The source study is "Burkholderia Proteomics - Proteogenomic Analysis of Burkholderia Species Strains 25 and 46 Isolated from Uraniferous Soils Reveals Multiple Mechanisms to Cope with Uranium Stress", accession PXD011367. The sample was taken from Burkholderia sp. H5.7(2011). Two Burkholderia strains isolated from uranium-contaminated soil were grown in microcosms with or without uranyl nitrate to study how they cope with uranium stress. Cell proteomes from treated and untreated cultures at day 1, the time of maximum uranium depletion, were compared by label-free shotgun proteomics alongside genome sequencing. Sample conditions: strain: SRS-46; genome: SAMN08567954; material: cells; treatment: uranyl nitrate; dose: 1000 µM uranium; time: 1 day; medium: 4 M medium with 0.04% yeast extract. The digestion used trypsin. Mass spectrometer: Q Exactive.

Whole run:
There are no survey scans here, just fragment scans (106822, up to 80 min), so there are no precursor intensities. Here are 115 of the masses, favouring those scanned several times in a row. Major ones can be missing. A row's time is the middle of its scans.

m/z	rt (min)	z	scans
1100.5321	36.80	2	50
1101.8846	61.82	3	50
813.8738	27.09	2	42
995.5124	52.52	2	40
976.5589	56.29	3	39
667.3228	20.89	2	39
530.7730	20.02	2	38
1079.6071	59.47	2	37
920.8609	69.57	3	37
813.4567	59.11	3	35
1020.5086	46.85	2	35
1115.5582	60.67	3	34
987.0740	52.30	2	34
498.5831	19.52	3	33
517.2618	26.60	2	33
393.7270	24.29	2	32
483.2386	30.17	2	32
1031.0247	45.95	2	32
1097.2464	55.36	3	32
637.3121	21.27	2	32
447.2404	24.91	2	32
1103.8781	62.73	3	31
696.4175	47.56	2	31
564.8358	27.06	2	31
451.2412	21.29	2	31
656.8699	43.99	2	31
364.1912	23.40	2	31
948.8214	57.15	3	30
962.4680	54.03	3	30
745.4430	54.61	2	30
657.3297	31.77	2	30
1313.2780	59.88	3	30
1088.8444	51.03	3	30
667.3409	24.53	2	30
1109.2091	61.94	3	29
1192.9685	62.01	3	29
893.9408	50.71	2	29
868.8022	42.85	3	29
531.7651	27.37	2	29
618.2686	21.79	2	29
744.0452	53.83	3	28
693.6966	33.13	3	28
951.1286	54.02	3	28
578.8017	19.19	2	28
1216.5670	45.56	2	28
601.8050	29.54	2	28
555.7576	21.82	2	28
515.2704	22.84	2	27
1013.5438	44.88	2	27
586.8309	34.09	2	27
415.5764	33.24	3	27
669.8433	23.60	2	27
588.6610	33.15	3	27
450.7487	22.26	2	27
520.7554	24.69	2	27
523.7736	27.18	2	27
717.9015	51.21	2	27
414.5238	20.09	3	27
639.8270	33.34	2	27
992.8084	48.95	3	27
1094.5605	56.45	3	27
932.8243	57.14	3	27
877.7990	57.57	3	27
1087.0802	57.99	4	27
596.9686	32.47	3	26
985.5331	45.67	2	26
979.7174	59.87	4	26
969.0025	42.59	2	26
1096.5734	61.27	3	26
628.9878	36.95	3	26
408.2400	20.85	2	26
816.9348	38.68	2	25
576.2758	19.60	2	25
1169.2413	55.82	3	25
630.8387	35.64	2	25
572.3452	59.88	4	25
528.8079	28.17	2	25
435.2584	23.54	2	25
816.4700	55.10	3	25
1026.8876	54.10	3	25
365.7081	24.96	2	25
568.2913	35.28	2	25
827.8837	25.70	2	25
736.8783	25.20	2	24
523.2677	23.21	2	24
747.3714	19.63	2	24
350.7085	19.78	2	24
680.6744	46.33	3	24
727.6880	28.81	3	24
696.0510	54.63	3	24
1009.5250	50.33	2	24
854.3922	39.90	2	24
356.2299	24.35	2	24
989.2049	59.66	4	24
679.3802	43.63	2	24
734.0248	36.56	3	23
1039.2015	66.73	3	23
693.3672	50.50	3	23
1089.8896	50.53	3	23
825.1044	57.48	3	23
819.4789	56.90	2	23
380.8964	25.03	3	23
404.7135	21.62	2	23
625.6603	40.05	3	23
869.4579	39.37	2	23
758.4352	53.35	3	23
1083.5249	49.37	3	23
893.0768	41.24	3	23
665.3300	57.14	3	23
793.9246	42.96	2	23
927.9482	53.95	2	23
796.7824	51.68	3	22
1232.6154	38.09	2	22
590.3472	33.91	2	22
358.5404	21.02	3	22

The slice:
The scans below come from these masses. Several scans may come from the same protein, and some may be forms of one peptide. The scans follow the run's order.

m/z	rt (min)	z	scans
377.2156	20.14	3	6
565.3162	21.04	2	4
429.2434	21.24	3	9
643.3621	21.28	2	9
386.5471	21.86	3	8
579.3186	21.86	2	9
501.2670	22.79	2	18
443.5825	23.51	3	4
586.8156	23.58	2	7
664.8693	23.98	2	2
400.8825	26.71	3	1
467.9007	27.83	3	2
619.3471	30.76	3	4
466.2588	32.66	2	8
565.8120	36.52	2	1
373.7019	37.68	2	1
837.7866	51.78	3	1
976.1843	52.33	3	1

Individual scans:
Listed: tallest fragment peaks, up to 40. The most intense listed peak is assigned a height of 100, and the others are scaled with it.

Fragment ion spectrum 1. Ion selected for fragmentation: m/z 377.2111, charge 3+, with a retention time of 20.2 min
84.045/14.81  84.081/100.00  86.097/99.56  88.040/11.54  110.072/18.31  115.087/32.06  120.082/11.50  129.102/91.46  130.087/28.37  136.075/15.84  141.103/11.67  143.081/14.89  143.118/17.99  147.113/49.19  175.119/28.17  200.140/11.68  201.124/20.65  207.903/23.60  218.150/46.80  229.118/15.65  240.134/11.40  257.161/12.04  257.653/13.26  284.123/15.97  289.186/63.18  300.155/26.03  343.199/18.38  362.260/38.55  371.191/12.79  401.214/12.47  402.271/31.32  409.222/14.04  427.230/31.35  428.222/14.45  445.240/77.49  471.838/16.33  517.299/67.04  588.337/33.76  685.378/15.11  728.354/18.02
Peak annotations: imm. K-NH3 at 84.08, imm. L/I at 86.10, y1-H2O at 129.10, b4 at 445.24, y5 at 517.30, y3 at 289.19, y1 at 147.11, y2 at 218.15, y6 at 588.34, int(AA-CO) at 115.09, b4-H2O at 427.23, y4 at 402.27, y1-NH3 at 130.09, int(ADI) at 300.16, y2-NH3 at 201.12, y7(2+) at 343.20, b7 at 728.35, int(PAD) at 284.12, int(DI) at 229.12, int(AA) at 143.08, imm. Q-NH3 at 84.05, int(ADIA) at 371.19, b2 at 257.16, y2-H2O at 200.14, imm. D at 88.04, b2-NH3 at 240.13
Proposed peptide: KQSTPADIAAK (99%)
From: Small ribosomal subunit protein uS5 (rpsE, A0AB74D489, Burkholderia ubonensis)

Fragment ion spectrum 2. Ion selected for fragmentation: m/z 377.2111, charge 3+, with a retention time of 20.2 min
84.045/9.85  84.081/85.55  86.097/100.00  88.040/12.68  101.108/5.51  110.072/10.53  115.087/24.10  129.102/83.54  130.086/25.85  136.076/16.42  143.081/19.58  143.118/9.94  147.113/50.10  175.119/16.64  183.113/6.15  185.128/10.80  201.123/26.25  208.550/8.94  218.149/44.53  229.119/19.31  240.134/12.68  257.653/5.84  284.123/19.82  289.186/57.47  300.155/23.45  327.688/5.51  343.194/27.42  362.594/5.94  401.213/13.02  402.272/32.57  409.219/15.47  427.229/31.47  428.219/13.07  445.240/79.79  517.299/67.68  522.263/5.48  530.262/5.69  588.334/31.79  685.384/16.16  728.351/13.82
Same precursor as scan 1 and at about the same time. Recurring here: scan 1's b7, y1, y2, y3, y4, y5, y6 and y7(2+).
Peak annotations: imm. L/I at 86.10, imm. K-NH3 at 84.08, y1-H2O at 129.10, b4 at 445.24, y5 at 517.30, y3 at 289.19, y1 at 147.11, y2 at 218.15, y4 at 402.27, y6 at 588.33, b4-H2O at 427.23, y7(2+) at 343.19, y2-NH3 at 201.12, y1-NH3 at 130.09, int(AA-CO) at 115.09, int(ADI) at 300.16, int(PAD) at 284.12, int(AA) at 143.08, int(DI) at 229.12, y7 at 685.38, b7 at 728.35, b4-NH3 at 428.22, imm. D at 88.04, b2-NH3 at 240.13, int(IA) at 185.13, imm. Q-NH3 at 84.05, a1 at 101.11
Proposed peptide: KQSTPADIAAK (99%)
From: Small ribosomal subunit protein uS5 (rpsE, A0AB74D489, Burkholderia ubonensis)

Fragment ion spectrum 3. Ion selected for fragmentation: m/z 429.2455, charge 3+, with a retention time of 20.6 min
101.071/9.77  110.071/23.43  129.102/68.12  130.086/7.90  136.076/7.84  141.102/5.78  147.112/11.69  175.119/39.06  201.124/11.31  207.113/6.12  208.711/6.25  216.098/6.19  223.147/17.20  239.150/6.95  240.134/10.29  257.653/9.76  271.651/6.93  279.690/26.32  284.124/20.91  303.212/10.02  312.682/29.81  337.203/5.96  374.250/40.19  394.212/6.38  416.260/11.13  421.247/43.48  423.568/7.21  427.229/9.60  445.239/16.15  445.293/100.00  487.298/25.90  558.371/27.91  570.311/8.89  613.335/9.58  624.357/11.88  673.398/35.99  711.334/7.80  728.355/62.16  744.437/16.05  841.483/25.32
Against scan 1, this peptide measures about 156.10 Da heavier. Recurring here: that scan's b4 and b7. Moved by the same mass: that scan's y1 to 303.21 (y2 here), y2 to 374.25 (y3 here), y4 to 558.37 (y5 here), y5 to 673.40 (y6 here), y6 to 744.44 (y7 here).
Peak annotations: b7 at 728.36, y8(2+) at 421.25, y3 at 374.25, y1 at 175.12, y6 at 673.40, y5 at 558.37, y5(2+) at 279.69, y8 at 841.48, int(PAD) at 284.12, y4(2+) at 223.15, b4 at 445.24, y7 at 744.44, b2-NH3 at 240.13, y2 at 303.21, imm. Q at 101.07, b4-H2O at 427.23, b6 at 613.34, y11-H2O(2+) at 570.31, b7-NH3 at 711.33, parent-NH3(3+) at 423.57, b2-H2O at 239.15, b5(2+) at 271.65, int(QS) at 216.10, y6(2+) at 337.20
Proposed peptide: KQSTPADIAAKR (99%)
From: Small ribosomal subunit protein uS5 (rpsE, A0AB74D489, Burkholderia ubonensis)

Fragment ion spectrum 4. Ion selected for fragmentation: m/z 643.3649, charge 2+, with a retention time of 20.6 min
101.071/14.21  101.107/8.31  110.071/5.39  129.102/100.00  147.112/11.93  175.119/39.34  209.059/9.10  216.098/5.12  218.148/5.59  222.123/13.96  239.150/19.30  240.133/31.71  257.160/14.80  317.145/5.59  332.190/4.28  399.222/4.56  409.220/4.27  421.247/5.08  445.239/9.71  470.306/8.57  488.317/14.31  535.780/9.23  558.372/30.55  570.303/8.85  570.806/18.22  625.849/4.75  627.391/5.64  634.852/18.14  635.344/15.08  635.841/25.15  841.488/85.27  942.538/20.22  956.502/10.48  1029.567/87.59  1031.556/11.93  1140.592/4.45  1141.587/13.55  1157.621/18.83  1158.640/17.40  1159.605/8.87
The same neutral mass as scan 3, at another charge and at about the same time. Shared peaks include that scan's b4, y1, y5, y8 and y8(2+).
Peak annotations: y10 at 1029.57, y8 at 841.49, y1 at 175.12, b2-NH3 at 240.13, y5 at 558.37, y9 at 942.54, b2-H2O at 239.15, y11 at 1157.62, y11-NH3(2+) at 570.81, parent-NH3(2+) at 634.85, b2 at 257.16, imm. Q at 101.07, b4 at 445.24, y11-H2O(2+) at 570.30, a1 at 101.11, int(QST) at 317.15, int(QS) at 216.10, y8(2+) at 421.25, y11-NH3 at 1140.59
Proposed peptide: KQSTPADIAAKR (99%)
From: Small ribosomal subunit protein uS5 (rpsE, A0AB74D489, Burkholderia ubonensis)

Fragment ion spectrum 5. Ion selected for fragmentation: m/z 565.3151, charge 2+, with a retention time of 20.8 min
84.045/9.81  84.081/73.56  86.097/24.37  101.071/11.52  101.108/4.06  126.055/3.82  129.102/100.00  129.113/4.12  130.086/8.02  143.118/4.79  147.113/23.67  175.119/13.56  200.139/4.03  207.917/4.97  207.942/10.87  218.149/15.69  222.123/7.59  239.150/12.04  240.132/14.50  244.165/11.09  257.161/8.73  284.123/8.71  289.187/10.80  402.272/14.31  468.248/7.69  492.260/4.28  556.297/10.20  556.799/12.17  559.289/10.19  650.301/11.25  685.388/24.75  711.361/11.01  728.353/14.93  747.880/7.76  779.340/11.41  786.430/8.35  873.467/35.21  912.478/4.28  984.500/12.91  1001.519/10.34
The same neutral mass as scan 1, in a different charge state. The peaks in common include scan 1's b2, b7, y1, y2, y3 and y4.
Peak annotations: y1-H2O at 129.10, imm. K-NH3 at 84.08, y9 at 873.47, y7 at 685.39, imm. L/I at 86.10, y1 at 147.11, y2 at 218.15, b7 at 728.35, b2-NH3 at 240.13, y4 at 402.27, y10-NH3 at 984.50, parent-NH3(2+) at 556.80, b2-H2O at 239.15, imm. Q at 101.07, y3 at 289.19, y10 at 1001.52, imm. Q-NH3 at 84.05, b2 at 257.16, int(PAD) at 284.12, y8 at 786.43, y1-NH3 at 130.09, int(PADIA) at 468.25, b10(2+) at 492.26, b9 at 912.48, a1 at 101.11, y2-H2O at 200.14
Proposed peptide: KQSTPADIAAK (99%)
From: Small ribosomal subunit protein uS5 (rpsE, A0AB74D489, Burkholderia ubonensis)

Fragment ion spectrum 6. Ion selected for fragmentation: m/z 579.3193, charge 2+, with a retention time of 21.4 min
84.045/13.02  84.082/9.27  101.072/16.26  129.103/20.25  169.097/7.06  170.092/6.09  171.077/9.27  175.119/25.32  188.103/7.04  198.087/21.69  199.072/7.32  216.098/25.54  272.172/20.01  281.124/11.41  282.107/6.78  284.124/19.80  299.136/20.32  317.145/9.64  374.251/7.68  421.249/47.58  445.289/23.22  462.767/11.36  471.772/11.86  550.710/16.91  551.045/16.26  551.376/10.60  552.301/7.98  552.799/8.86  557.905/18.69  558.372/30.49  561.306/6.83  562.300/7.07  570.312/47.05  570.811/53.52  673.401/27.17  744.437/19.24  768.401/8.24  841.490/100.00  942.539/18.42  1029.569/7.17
Compared with scan 3, this peptide measures about 128.09 Da lighter. Shared peaks include that scan's y1, y3, y5, y6, y7, y8 and y8(2+). Moved by the same mass: scan 3's b4 to 317.15 (b3 here).
Peak annotations: y8 at 841.49, parent-H2O(2+) M+1 at 570.81, y8(2+) at 421.25, parent-H2O(2+) at 570.31, y5 at 558.37, y6 at 673.40, b2 at 216.10, y1 at 175.12, y4 at 445.29, b2-H2O at 198.09, b3-H2O at 299.14, int(PAD) at 284.12, y7 at 744.44, y9 at 942.54, a1 at 101.07, imm. Q-NH3 at 84.05, y9(2+) at 471.77, y9-H2O(2+) at 462.77, b3 at 317.15, imm. K-NH3 at 84.08, y3 at 374.25, b2-NH3 at 199.07, y10 at 1029.57, int(PA) at 169.10, a2 at 188.10
Proposed peptide: QSTPADIAAKR (99%)
From: Small ribosomal subunit protein uS5 (rpsE, A0AB74D489, Burkholderia ubonensis)

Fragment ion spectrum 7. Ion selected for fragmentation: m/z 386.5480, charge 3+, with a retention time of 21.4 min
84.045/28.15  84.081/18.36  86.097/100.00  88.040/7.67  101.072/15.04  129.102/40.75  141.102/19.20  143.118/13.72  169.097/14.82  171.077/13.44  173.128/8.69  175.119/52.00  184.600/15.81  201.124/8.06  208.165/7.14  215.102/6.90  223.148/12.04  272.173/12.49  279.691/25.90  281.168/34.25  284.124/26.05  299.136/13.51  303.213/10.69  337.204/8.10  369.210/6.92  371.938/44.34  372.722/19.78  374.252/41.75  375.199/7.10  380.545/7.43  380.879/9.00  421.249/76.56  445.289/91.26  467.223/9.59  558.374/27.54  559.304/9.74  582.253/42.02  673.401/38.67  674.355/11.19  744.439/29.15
The same neutral mass as scan 6, in a different charge state and at about the same time. Shared peaks include that scan's y1, y3, y4, y5, y6, y7 and y8(2+).
Peak annotations: imm. L/I at 86.10, y4 at 445.29, y8(2+) at 421.25, y1 at 175.12, b6-H2O at 582.25, y3 at 374.25, y6 at 673.40, y8(3+) at 281.17, y7 at 744.44, imm. Q-NH3 at 84.05, y5 at 558.37, int(PAD) at 284.12, y5(2+) at 279.69, y7(2+) at 372.72, int(PA-CO) at 141.10, imm. K-NH3 at 84.08, a1 at 101.07, int(PA) at 169.10, b3-H2O at 299.14, y4(2+) at 223.15, y2 at 303.21, b5-H2O at 467.22, parent-H2O(3+) M+1 at 380.88, y6(2+) at 337.20, imm. D at 88.04, parent-H2O(3+) at 380.55
Proposed peptide: QSTPADIAAKR (99%)
From: Small ribosomal subunit protein uS5 (rpsE, A0AB74D489, Burkholderia ubonensis)

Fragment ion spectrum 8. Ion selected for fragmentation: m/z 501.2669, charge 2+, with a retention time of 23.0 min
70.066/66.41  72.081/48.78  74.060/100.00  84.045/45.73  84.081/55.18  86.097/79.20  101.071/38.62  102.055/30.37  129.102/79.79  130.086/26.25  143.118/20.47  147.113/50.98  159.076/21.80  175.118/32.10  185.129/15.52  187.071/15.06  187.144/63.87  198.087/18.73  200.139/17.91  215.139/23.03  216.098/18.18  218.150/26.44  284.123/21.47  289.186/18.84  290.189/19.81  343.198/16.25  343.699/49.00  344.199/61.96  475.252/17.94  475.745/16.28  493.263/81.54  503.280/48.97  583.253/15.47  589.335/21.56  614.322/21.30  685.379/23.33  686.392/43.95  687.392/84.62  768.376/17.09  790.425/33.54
Relative to scan 1, this peptide measures about 128.09 Da lighter. Recurring here: scan 1's y1, y2, y3 and y7(2+).
Peak annotations: imm. T at 74.06, y1-H2O at 129.10, imm. L/I at 86.10, imm. P at 70.07, imm. K-NH3 at 84.08, y1 at 147.11, imm. Q-NH3 at 84.05, a1 at 101.07, y2 at 218.15, y1-NH3 at 130.09, y7 at 685.38, int(PAD) at 284.12, y3 at 289.19, b2-H2O at 198.09, b2 at 216.10, y2-H2O at 200.14, y7(2+) at 343.20
Proposed peptide: QSTPADIAAK (99%)
From: Small ribosomal subunit protein uS5 (rpsE, A0AB74D489, Burkholderia ubonensis)

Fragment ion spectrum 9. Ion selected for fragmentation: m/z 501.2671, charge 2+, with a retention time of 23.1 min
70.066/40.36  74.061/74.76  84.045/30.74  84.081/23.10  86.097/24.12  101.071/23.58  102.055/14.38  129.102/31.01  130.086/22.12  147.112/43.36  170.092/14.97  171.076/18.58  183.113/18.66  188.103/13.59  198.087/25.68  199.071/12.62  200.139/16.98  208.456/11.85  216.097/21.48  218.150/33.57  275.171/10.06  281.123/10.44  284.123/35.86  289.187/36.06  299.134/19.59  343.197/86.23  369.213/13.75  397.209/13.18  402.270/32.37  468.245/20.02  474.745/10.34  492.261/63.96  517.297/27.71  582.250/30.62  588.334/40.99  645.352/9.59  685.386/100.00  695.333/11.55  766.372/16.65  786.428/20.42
Same precursor as scan 8 and at about the same time. The peaks in common include scan 8's b2, y1, y2, y3, y7 and y7(2+).
Peak annotations: y7 at 685.39, y7(2+) at 343.20, imm. T at 74.06, parent-H2O(2+) at 492.26, y1 at 147.11, y6 at 588.33, imm. P at 70.07, y3 at 289.19, int(PAD) at 284.12, y2 at 218.15, y4 at 402.27, y1-H2O at 129.10, imm. Q-NH3 at 84.05, b6-H2O at 582.25, y5 at 517.30, b2-H2O at 198.09, imm. L/I at 86.10, a1 at 101.07, imm. K-NH3 at 84.08, y1-NH3 at 130.09, b2 at 216.10, y8 at 786.43, int(PADIA) at 468.25, b3-H2O at 299.13, y2-H2O at 200.14, b8-H2O at 766.37, a2 at 188.10, int(PADI) at 397.21, b2-NH3 at 199.07, b7-H2O at 695.33
Proposed peptide: QSTPADIAAK (99%)
From: Small ribosomal subunit protein uS5 (rpsE, A0AB74D489, Burkholderia ubonensis)

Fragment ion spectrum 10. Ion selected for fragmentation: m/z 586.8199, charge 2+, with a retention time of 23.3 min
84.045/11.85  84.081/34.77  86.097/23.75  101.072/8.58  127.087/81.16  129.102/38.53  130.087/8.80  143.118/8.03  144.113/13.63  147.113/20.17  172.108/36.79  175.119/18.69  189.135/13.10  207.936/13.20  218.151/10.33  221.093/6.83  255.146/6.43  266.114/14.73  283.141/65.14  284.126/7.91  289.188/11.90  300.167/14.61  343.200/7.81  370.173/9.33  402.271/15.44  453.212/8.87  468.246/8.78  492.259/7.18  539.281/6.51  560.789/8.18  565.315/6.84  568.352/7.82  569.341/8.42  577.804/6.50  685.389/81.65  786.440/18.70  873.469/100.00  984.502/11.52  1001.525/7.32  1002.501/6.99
Against scan 5, the neutral mass is about 43.01 Da heavier. Recurring here: scan 5's y1, y2, y3, y4, y7, y8, y9 and y10. Shifted by that mass: scan 5's b2 to 300.17.
Peak annotations: y9 at 873.47, y7 at 685.39, b2-NH3 at 283.14, y1-H2O at 129.10, imm. K-NH3 at 84.08, imm. L/I at 86.10, y1 at 147.11, y8 at 786.44, y4 at 402.27, b2 at 300.17, a1 at 144.11, y3 at 289.19, imm. Q-NH3 at 84.05, y10-NH3 at 984.50, y2 at 218.15, b3-NH3 at 370.17, y1-NH3 at 130.09, int(PADIA) at 468.25, imm. Q at 101.07, int(PAD) at 284.13, y7(2+) at 343.20, y10 at 1001.53, y10-H2O(2+) at 492.26, int(PADIAA) at 539.28
Proposed peptide: K[Carbamyl]QSTPADIAAK (55%); else [Carbamyl]-KQSTPADIAAK (30%)
The fragments leave the site open.
From: Small ribosomal subunit protein uS5 (rpsE, A0AB74D489, Burkholderia ubonensis)

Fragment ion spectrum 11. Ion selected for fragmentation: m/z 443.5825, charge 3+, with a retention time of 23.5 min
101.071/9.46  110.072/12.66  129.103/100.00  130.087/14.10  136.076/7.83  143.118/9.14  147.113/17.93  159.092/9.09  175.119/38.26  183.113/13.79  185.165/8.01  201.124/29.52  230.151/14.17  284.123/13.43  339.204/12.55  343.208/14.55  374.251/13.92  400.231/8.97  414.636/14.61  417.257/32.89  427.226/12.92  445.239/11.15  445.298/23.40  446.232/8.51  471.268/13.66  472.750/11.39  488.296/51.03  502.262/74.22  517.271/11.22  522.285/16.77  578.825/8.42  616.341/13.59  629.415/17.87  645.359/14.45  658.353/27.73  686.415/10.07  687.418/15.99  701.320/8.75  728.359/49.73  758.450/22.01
Peak annotations: y4 at 488.30, b7 at 728.36, y1 at 175.12, y3 at 417.26, y4-NH3 at 471.27, int(PAD) at 284.12, b4-H2O at 427.23, b4 at 445.24, imm. Q at 101.07, y3-NH3 at 400.23
Proposed peptide: KQSTPADIAAK[Carbamyl]R (40%)
From: Small ribosomal subunit protein uS5 (rpsE, A0AB74D489, Burkholderia ubonensis), if the peptide is right

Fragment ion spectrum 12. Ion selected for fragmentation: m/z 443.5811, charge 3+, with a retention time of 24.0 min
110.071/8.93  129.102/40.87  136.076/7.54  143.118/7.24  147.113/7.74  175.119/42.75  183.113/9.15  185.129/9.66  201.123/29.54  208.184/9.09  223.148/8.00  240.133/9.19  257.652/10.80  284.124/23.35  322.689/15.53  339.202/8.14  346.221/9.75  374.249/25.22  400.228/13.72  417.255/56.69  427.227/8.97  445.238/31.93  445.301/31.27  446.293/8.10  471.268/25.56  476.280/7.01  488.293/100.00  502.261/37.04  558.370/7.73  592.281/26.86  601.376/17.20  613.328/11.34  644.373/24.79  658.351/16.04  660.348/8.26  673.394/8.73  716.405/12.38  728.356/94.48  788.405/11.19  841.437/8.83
Compared with scan 4, this peptide measures about 43.01 Da heavier. Shared peaks include scan 4's b4 and y1. Shifted by that mass: scan 4's y5 to 601.38.
Peak annotations: y4 at 488.29, b7 at 728.36, y3 at 417.26, y1 at 175.12, b4 at 445.24, y4-NH3 at 471.27, int(PAD) at 284.12, y5 at 601.38, y3-NH3 at 400.23, y6 at 716.41, b6 at 613.33, y2 at 346.22, int(IA) at 185.13, b2-NH3 at 240.13, b4-H2O at 427.23, b8 at 841.44
Proposed peptide: KQSTPADIAAK[Carbamyl]R (90%)
From: Small ribosomal subunit protein uS5 (rpsE, A0AB74D489, Burkholderia ubonensis)

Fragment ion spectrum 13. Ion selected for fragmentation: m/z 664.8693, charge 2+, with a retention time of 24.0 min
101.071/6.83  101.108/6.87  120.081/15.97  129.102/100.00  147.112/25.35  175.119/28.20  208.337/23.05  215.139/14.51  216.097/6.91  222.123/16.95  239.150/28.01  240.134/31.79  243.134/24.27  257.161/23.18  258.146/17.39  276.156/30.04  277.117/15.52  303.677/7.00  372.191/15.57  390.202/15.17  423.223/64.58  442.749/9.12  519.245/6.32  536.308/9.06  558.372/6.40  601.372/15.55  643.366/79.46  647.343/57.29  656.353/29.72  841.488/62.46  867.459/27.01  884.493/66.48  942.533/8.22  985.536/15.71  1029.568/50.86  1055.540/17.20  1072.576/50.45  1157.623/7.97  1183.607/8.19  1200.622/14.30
Against scan 4, this peptide measures about 43.01 Da heavier. The peaks in common include scan 4's b2 and y1. Moved by the same mass, divided by the ion's charge: that scan's y5 to 601.37, y8 to 884.49, y8(2+) to 442.75, y9 to 985.54, y10 to 1072.58.
Peak annotations: y8 at 884.49, y10 at 1072.58, b2-NH3 at 240.13, parent-NH3(2+) at 656.35, y1 at 175.12, b2-H2O at 239.15, y8-NH3 at 867.46, b2 at 257.16, y10-NH3 at 1055.54, y9 at 985.54, y5 at 601.37, y11 at 1200.62, y8(2+) at 442.75, y11-NH3 at 1183.61, a1 at 101.11, imm. Q at 101.07
Proposed peptide: KQSTPADIAAK[Carbamyl]R (85%)
From: Small ribosomal subunit protein uS5 (rpsE, A0AB74D489, Burkholderia ubonensis)

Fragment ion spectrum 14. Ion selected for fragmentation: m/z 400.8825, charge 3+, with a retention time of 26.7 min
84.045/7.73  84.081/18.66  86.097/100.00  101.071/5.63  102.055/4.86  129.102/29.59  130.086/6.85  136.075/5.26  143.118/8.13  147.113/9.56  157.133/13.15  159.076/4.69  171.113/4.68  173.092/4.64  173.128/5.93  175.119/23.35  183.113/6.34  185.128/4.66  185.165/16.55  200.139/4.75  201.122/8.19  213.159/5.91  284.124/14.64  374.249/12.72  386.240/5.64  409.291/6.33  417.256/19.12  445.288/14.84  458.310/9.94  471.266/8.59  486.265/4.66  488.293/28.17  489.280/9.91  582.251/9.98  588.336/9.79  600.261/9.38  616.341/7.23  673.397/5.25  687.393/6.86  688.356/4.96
Peak annotations: imm. L/I at 86.10, y4 at 488.29, y1 at 175.12, y3 at 417.26, int(PAD) at 284.12, int(IA-CO) at 157.13, b6-H2O at 582.25, b6 at 600.26, y4-NH3 at 471.27, imm. Q-NH3 at 84.05, a1 at 101.07, int(IA) at 185.13
Proposed peptide: QSTPADIAAK[Carbamyl]R (40%)
From: Small ribosomal subunit protein uS5 (rpsE, A0AB74D489, Burkholderia ubonensis), if the peptide is right

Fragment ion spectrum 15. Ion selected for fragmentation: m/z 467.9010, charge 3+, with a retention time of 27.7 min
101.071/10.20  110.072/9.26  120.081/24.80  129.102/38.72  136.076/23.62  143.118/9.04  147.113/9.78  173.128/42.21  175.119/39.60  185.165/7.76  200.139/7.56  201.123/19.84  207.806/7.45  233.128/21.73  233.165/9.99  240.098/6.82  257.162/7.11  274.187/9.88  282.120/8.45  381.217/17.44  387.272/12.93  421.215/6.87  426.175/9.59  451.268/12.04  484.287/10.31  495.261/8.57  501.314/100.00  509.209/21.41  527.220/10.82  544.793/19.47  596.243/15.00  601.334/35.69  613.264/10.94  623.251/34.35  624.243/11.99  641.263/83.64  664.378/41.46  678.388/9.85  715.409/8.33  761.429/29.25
Peak annotations: y4 at 501.31, b6 at 641.26, y5 at 664.38, y1 at 175.12, b6-H2O at 623.25, y6 at 761.43, imm. Y at 136.08, b5-H2O at 509.21, y6(2+) at 381.22, y3 at 387.27, b6-NH3 at 624.24, a6 at 613.26, b5 at 527.22, y4-NH3 at 484.29, y2 at 274.19, b4 at 426.18, imm. H at 110.07, b2 at 282.12, y2-NH3 at 257.16
Proposed peptide: [Carbamidomethyl]-SHGSTNPYNLVR (45%); else SH[Carbamidomethyl]GSTNPYNLVR (30%)
The fragments leave the site open.
From: Small ribosomal subunit protein uS5 (rpsE, A0AB74D489, Burkholderia ubonensis), if the peptide is right

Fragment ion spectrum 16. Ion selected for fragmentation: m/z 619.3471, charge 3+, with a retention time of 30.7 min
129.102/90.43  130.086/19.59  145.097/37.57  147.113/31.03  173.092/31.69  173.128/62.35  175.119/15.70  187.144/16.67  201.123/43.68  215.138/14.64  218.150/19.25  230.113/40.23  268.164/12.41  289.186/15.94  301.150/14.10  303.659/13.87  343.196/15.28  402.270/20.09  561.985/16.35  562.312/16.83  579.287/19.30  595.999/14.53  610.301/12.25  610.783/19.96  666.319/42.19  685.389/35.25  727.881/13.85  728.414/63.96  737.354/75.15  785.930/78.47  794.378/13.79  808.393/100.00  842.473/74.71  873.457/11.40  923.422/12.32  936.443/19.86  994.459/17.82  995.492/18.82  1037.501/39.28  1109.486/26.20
Compared with scan 5, the neutral mass is about 726.40 Da heavier. The peaks in common include that scan's y1, y2, y3, y4, y7 and y9.
Peak annotations: y1-H2O at 129.10, y15(2+) at 785.93, y16(2+) at 842.47, y14(2+) at 728.41, y2-NH3 at 201.12, y3(2+) at 145.10, y7 at 685.39, b2 at 173.09, y1 at 147.11, y4 at 402.27, y1-NH3 at 130.09, y2 at 218.15, int(TL-CO) at 187.14, y16(3+) at 561.99, y3 at 289.19, y7(2+) at 343.20, int(TL) at 215.14, b14(2+) at 727.88, b3-H2O at 268.16, y9 at 873.46
Proposed peptide: ATLDGLRKQSTPADIAAK (99%)
From: Small ribosomal subunit protein uS5 (rpsE, A0AB74D489, Burkholderia ubonensis)

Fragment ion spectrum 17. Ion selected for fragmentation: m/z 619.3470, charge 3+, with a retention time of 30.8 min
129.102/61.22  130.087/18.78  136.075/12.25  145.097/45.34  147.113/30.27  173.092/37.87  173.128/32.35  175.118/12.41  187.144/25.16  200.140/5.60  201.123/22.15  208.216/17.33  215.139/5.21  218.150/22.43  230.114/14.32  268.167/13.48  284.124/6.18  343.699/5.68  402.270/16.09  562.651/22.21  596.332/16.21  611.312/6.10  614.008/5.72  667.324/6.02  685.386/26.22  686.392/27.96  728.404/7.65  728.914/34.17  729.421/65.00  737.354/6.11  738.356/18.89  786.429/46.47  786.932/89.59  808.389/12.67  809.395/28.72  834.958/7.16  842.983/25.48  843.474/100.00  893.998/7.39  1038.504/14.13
Same precursor as scan 16 and at about the same time. Recurring here: that scan's b2, y1, y2, y3(2+), y4, y7 and y14(2+).
Peak annotations: y1-H2O at 129.10, y8 at 786.43, y3(2+) at 145.10, b2 at 173.09, y1 at 147.11, y7 at 685.39, y2 at 218.15, y2-NH3 at 201.12, y1-NH3 at 130.09, y4 at 402.27, b3-H2O at 268.17, y14(2+) at 728.40, int(PAD) at 284.12, y2-H2O at 200.14
Proposed peptide: ATLDGLRKQSTPADIAAK (90%)
From: Small ribosomal subunit protein uS5 (rpsE, A0AB74D489, Burkholderia ubonensis)

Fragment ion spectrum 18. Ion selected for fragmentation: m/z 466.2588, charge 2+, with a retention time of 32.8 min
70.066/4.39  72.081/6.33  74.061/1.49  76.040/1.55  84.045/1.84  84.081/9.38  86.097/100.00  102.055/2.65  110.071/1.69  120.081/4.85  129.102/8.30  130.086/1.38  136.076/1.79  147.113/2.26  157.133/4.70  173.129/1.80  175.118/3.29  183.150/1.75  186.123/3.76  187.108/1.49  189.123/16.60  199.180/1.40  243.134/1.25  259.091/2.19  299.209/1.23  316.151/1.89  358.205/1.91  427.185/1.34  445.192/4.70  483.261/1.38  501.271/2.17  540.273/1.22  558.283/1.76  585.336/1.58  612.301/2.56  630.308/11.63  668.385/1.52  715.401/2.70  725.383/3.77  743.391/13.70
Peak annotations: imm. L/I at 86.10, y2 at 189.12, b7 at 743.39, b6 at 630.31, imm. K-NH3 at 84.08, imm. V at 72.08, int(SVEE) at 445.19, b7-H2O at 725.38, b2 at 186.12, a7 at 715.40, imm. E at 102.06, b6-H2O at 612.30, int(EE) at 259.09, b5 at 501.27, int(SVE) at 316.15, imm. E-H2O at 84.05, y1 at 76.04, int(SV) at 187.11, int(EI) at 243.13
Proposed peptide: GKSVEEILG (98%)
From: Small ribosomal subunit protein uS5 (rpsE, A0AB74D489, Burkholderia ubonensis)

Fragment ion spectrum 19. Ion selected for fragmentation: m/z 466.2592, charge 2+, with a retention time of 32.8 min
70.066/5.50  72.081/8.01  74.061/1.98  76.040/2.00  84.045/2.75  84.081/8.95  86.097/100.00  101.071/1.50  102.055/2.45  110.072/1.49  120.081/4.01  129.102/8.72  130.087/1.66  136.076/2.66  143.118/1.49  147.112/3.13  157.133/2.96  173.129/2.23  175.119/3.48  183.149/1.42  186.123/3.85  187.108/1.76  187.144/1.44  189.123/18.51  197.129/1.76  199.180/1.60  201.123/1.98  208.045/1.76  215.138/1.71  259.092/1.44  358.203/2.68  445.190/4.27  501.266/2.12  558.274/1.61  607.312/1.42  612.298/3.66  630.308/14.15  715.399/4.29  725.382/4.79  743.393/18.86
Same precursor as scan 18 and at about the same time. Recurring here: that scan's b2, b5, b6, b7, y1 and y2.
Peak annotations: imm. L/I at 86.10, b7 at 743.39, y2 at 189.12, b6 at 630.31, imm. K-NH3 at 84.08, imm. V at 72.08, b7-H2O at 725.38, a7 at 715.40, int(SVEE) at 445.19, b2 at 186.12, b6-H2O at 612.30, imm. E-H2O at 84.05, imm. E at 102.06, b5 at 501.27, y1 at 76.04, int(SV) at 187.11, int(EE) at 259.09
Proposed peptide: GKSVEEILG (99%)
From: Small ribosomal subunit protein uS5 (rpsE, A0AB74D489, Burkholderia ubonensis)

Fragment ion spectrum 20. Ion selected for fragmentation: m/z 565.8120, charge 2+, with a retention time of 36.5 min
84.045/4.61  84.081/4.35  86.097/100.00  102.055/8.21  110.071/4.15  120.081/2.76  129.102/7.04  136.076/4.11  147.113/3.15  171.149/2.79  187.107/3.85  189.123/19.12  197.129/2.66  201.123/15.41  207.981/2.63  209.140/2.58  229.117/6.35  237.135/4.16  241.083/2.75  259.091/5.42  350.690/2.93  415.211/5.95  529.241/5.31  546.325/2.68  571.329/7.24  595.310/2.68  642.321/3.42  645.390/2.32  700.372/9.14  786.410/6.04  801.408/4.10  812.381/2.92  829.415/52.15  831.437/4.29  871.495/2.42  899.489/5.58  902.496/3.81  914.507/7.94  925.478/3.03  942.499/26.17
Peak annotations: imm. L/I at 86.10, b7 at 829.42, b8 at 942.50, y2 at 189.12, int(VE-CO) at 201.12, b6 at 700.37, imm. E at 102.06, a8 at 914.51, b5 at 571.33, int(VE) at 229.12, b7(2+) at 415.21, y8-H2O at 899.49, int(EE) at 259.09, imm. E-H2O at 84.05, int(SV) at 187.11, b8-NH3 at 925.48, b6(2+) at 350.69, b7-NH3 at 812.38, int(EE-H2O) at 241.08
Proposed peptide: RGK[Carbamyl]SVEEILG (35%); else [Carbamyl]-RGKSVEEILG (5%)
The fragments leave the site open.
From: Small ribosomal subunit protein uS5 (rpsE, A0AB74D489, Burkholderia ubonensis), if the peptide is right

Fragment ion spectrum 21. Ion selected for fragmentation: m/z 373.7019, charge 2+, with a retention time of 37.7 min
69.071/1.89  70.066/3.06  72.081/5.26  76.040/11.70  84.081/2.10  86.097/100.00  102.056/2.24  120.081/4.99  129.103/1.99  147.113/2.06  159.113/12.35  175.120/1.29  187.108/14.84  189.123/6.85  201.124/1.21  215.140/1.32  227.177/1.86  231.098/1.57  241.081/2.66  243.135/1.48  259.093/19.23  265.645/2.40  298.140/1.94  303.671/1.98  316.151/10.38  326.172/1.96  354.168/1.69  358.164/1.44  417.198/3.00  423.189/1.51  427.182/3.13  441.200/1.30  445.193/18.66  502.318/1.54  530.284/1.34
Relative to scan 18, this peptide measures about 185.11 Da lighter. Recurring here: scan 18's y1 and y2. Shifted by that mass: that scan's b5 to 316.15 (b3 here), b6 to 445.19 (b4 here).
Peak annotations: imm. L/I at 86.10, int(EE) at 259.09, b4 at 445.19, b2 at 187.11, a2 at 159.11, y1 at 76.04, b3 at 316.15, y2 at 189.12, imm. V at 72.08, b4-H2O at 427.18, a4 at 417.20, int(EE-H2O) at 241.08, imm. E at 102.06, b3-H2O at 298.14, int(IL) at 227.18, int(EE-CO) at 231.10, int(EI) at 243.14, int(VEE) at 358.16, int(EI-CO) at 215.14
Proposed peptide: SVEEILG (99%)
From: Small ribosomal subunit protein uS5 (rpsE, A0AB74D489, Burkholderia ubonensis)

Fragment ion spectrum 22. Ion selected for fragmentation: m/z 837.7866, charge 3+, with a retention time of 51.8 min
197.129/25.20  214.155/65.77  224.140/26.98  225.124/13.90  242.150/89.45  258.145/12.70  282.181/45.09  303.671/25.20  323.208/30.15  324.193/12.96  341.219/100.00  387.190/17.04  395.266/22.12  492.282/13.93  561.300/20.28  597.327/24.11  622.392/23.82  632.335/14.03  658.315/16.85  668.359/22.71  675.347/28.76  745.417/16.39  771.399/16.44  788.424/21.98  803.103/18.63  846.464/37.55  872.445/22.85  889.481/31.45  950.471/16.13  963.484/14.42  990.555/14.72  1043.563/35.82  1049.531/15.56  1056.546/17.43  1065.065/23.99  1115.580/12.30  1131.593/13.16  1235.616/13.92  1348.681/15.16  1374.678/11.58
Peak annotations: no ion series assigned
Proposed peptide: unidentified

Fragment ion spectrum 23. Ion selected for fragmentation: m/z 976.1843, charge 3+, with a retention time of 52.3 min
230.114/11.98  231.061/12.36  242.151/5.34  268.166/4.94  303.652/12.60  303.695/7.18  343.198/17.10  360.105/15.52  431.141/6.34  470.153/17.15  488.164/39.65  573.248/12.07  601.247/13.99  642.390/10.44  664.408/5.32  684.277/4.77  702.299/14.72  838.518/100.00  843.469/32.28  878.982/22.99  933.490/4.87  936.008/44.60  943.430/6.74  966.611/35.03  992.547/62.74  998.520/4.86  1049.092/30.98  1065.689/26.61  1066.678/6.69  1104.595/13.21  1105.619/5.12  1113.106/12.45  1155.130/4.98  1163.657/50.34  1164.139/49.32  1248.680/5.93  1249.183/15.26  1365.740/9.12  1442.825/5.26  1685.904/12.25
Peak annotations: y8 at 838.52, y19(2+) at 992.55, y22(2+) at 1163.66, y18(2+) at 936.01, b5 at 488.16, y9 at 966.61, y16(2+) at 843.47, y20(2+) at 1049.09, y10 at 1065.69, y17(2+) at 878.98, b5-H2O at 470.15, int(ITQ) at 343.20, b3 at 360.11, y24(2+) M+1 at 1249.18, b7 at 702.30, b6 at 601.25, y21-NH3(2+) at 1104.60, y21(2+) at 1113.11, b2 at 231.06, y16 at 1685.90, a6 at 573.25, int(TQ) at 230.11, y6 at 642.39, b9 at 943.43, b4 at 431.14, y24(2+) at 1248.68, int(QI) at 242.15, y12(2+) at 664.41, y13 at 1442.83, y22-NH3(2+) at 1155.13, int(GPI) at 268.17, b7-H2O at 684.28
Proposed peptide: DDEAGITQILNAGADDYVVKPVSGPILR (99%)
From: DNA-binding response regulator (C5615_11135, A0A2S8IXN8, Burkholderia cepacia)

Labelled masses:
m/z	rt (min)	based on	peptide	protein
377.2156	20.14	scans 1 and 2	KQSTPADIAAK	rpsE
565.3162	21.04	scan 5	KQSTPADIAAK	rpsE
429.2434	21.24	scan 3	KQSTPADIAAKR	rpsE
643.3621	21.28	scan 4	KQSTPADIAAKR	rpsE
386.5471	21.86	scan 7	QSTPADIAAKR	rpsE
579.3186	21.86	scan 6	QSTPADIAAKR	rpsE
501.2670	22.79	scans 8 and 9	QSTPADIAAK	rpsE
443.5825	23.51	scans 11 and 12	KQSTPADIAAK[Carbamyl]R	rpsE
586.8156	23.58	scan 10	K[Carbamyl]QSTPADIAAK (site uncertain)	rpsE
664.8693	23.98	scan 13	KQSTPADIAAK[Carbamyl]R	rpsE
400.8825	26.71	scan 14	QSTPADIAAK[Carbamyl]R (only a guess)	rpsE, if the peptide is right
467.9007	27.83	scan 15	[Carbamidomethyl]-SHGSTNPYNLVR (only a guess)	rpsE, if the peptide is right
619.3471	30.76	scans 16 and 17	ATLDGLRKQSTPADIAAK	rpsE
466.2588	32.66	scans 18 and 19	GKSVEEILG	rpsE
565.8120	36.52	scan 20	RGK[Carbamyl]SVEEILG (only a guess)	rpsE, if the peptide is right
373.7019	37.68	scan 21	SVEEILG	rpsE
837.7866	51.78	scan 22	unassigned	-
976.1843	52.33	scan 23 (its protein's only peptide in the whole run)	DDEAGITQILNAGADDYVVKPVSGPILR	DNA-binding response regulator (A0A2S8IXN8) (rests on one peptide)

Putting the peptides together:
- Scans 1, 2, 3, 4, 5, 6, 7, 8, 9, 10, 12, 13, 16, 17, 18, 19 and 21: 7 peptides of Small ribosomal subunit protein uS5 (rpsE, A0AB74D489, Burkholderia ubonensis). These scans cover residues 145-172 of its 172 residues. Scans 11, 14, 15 and 20 may belong here too.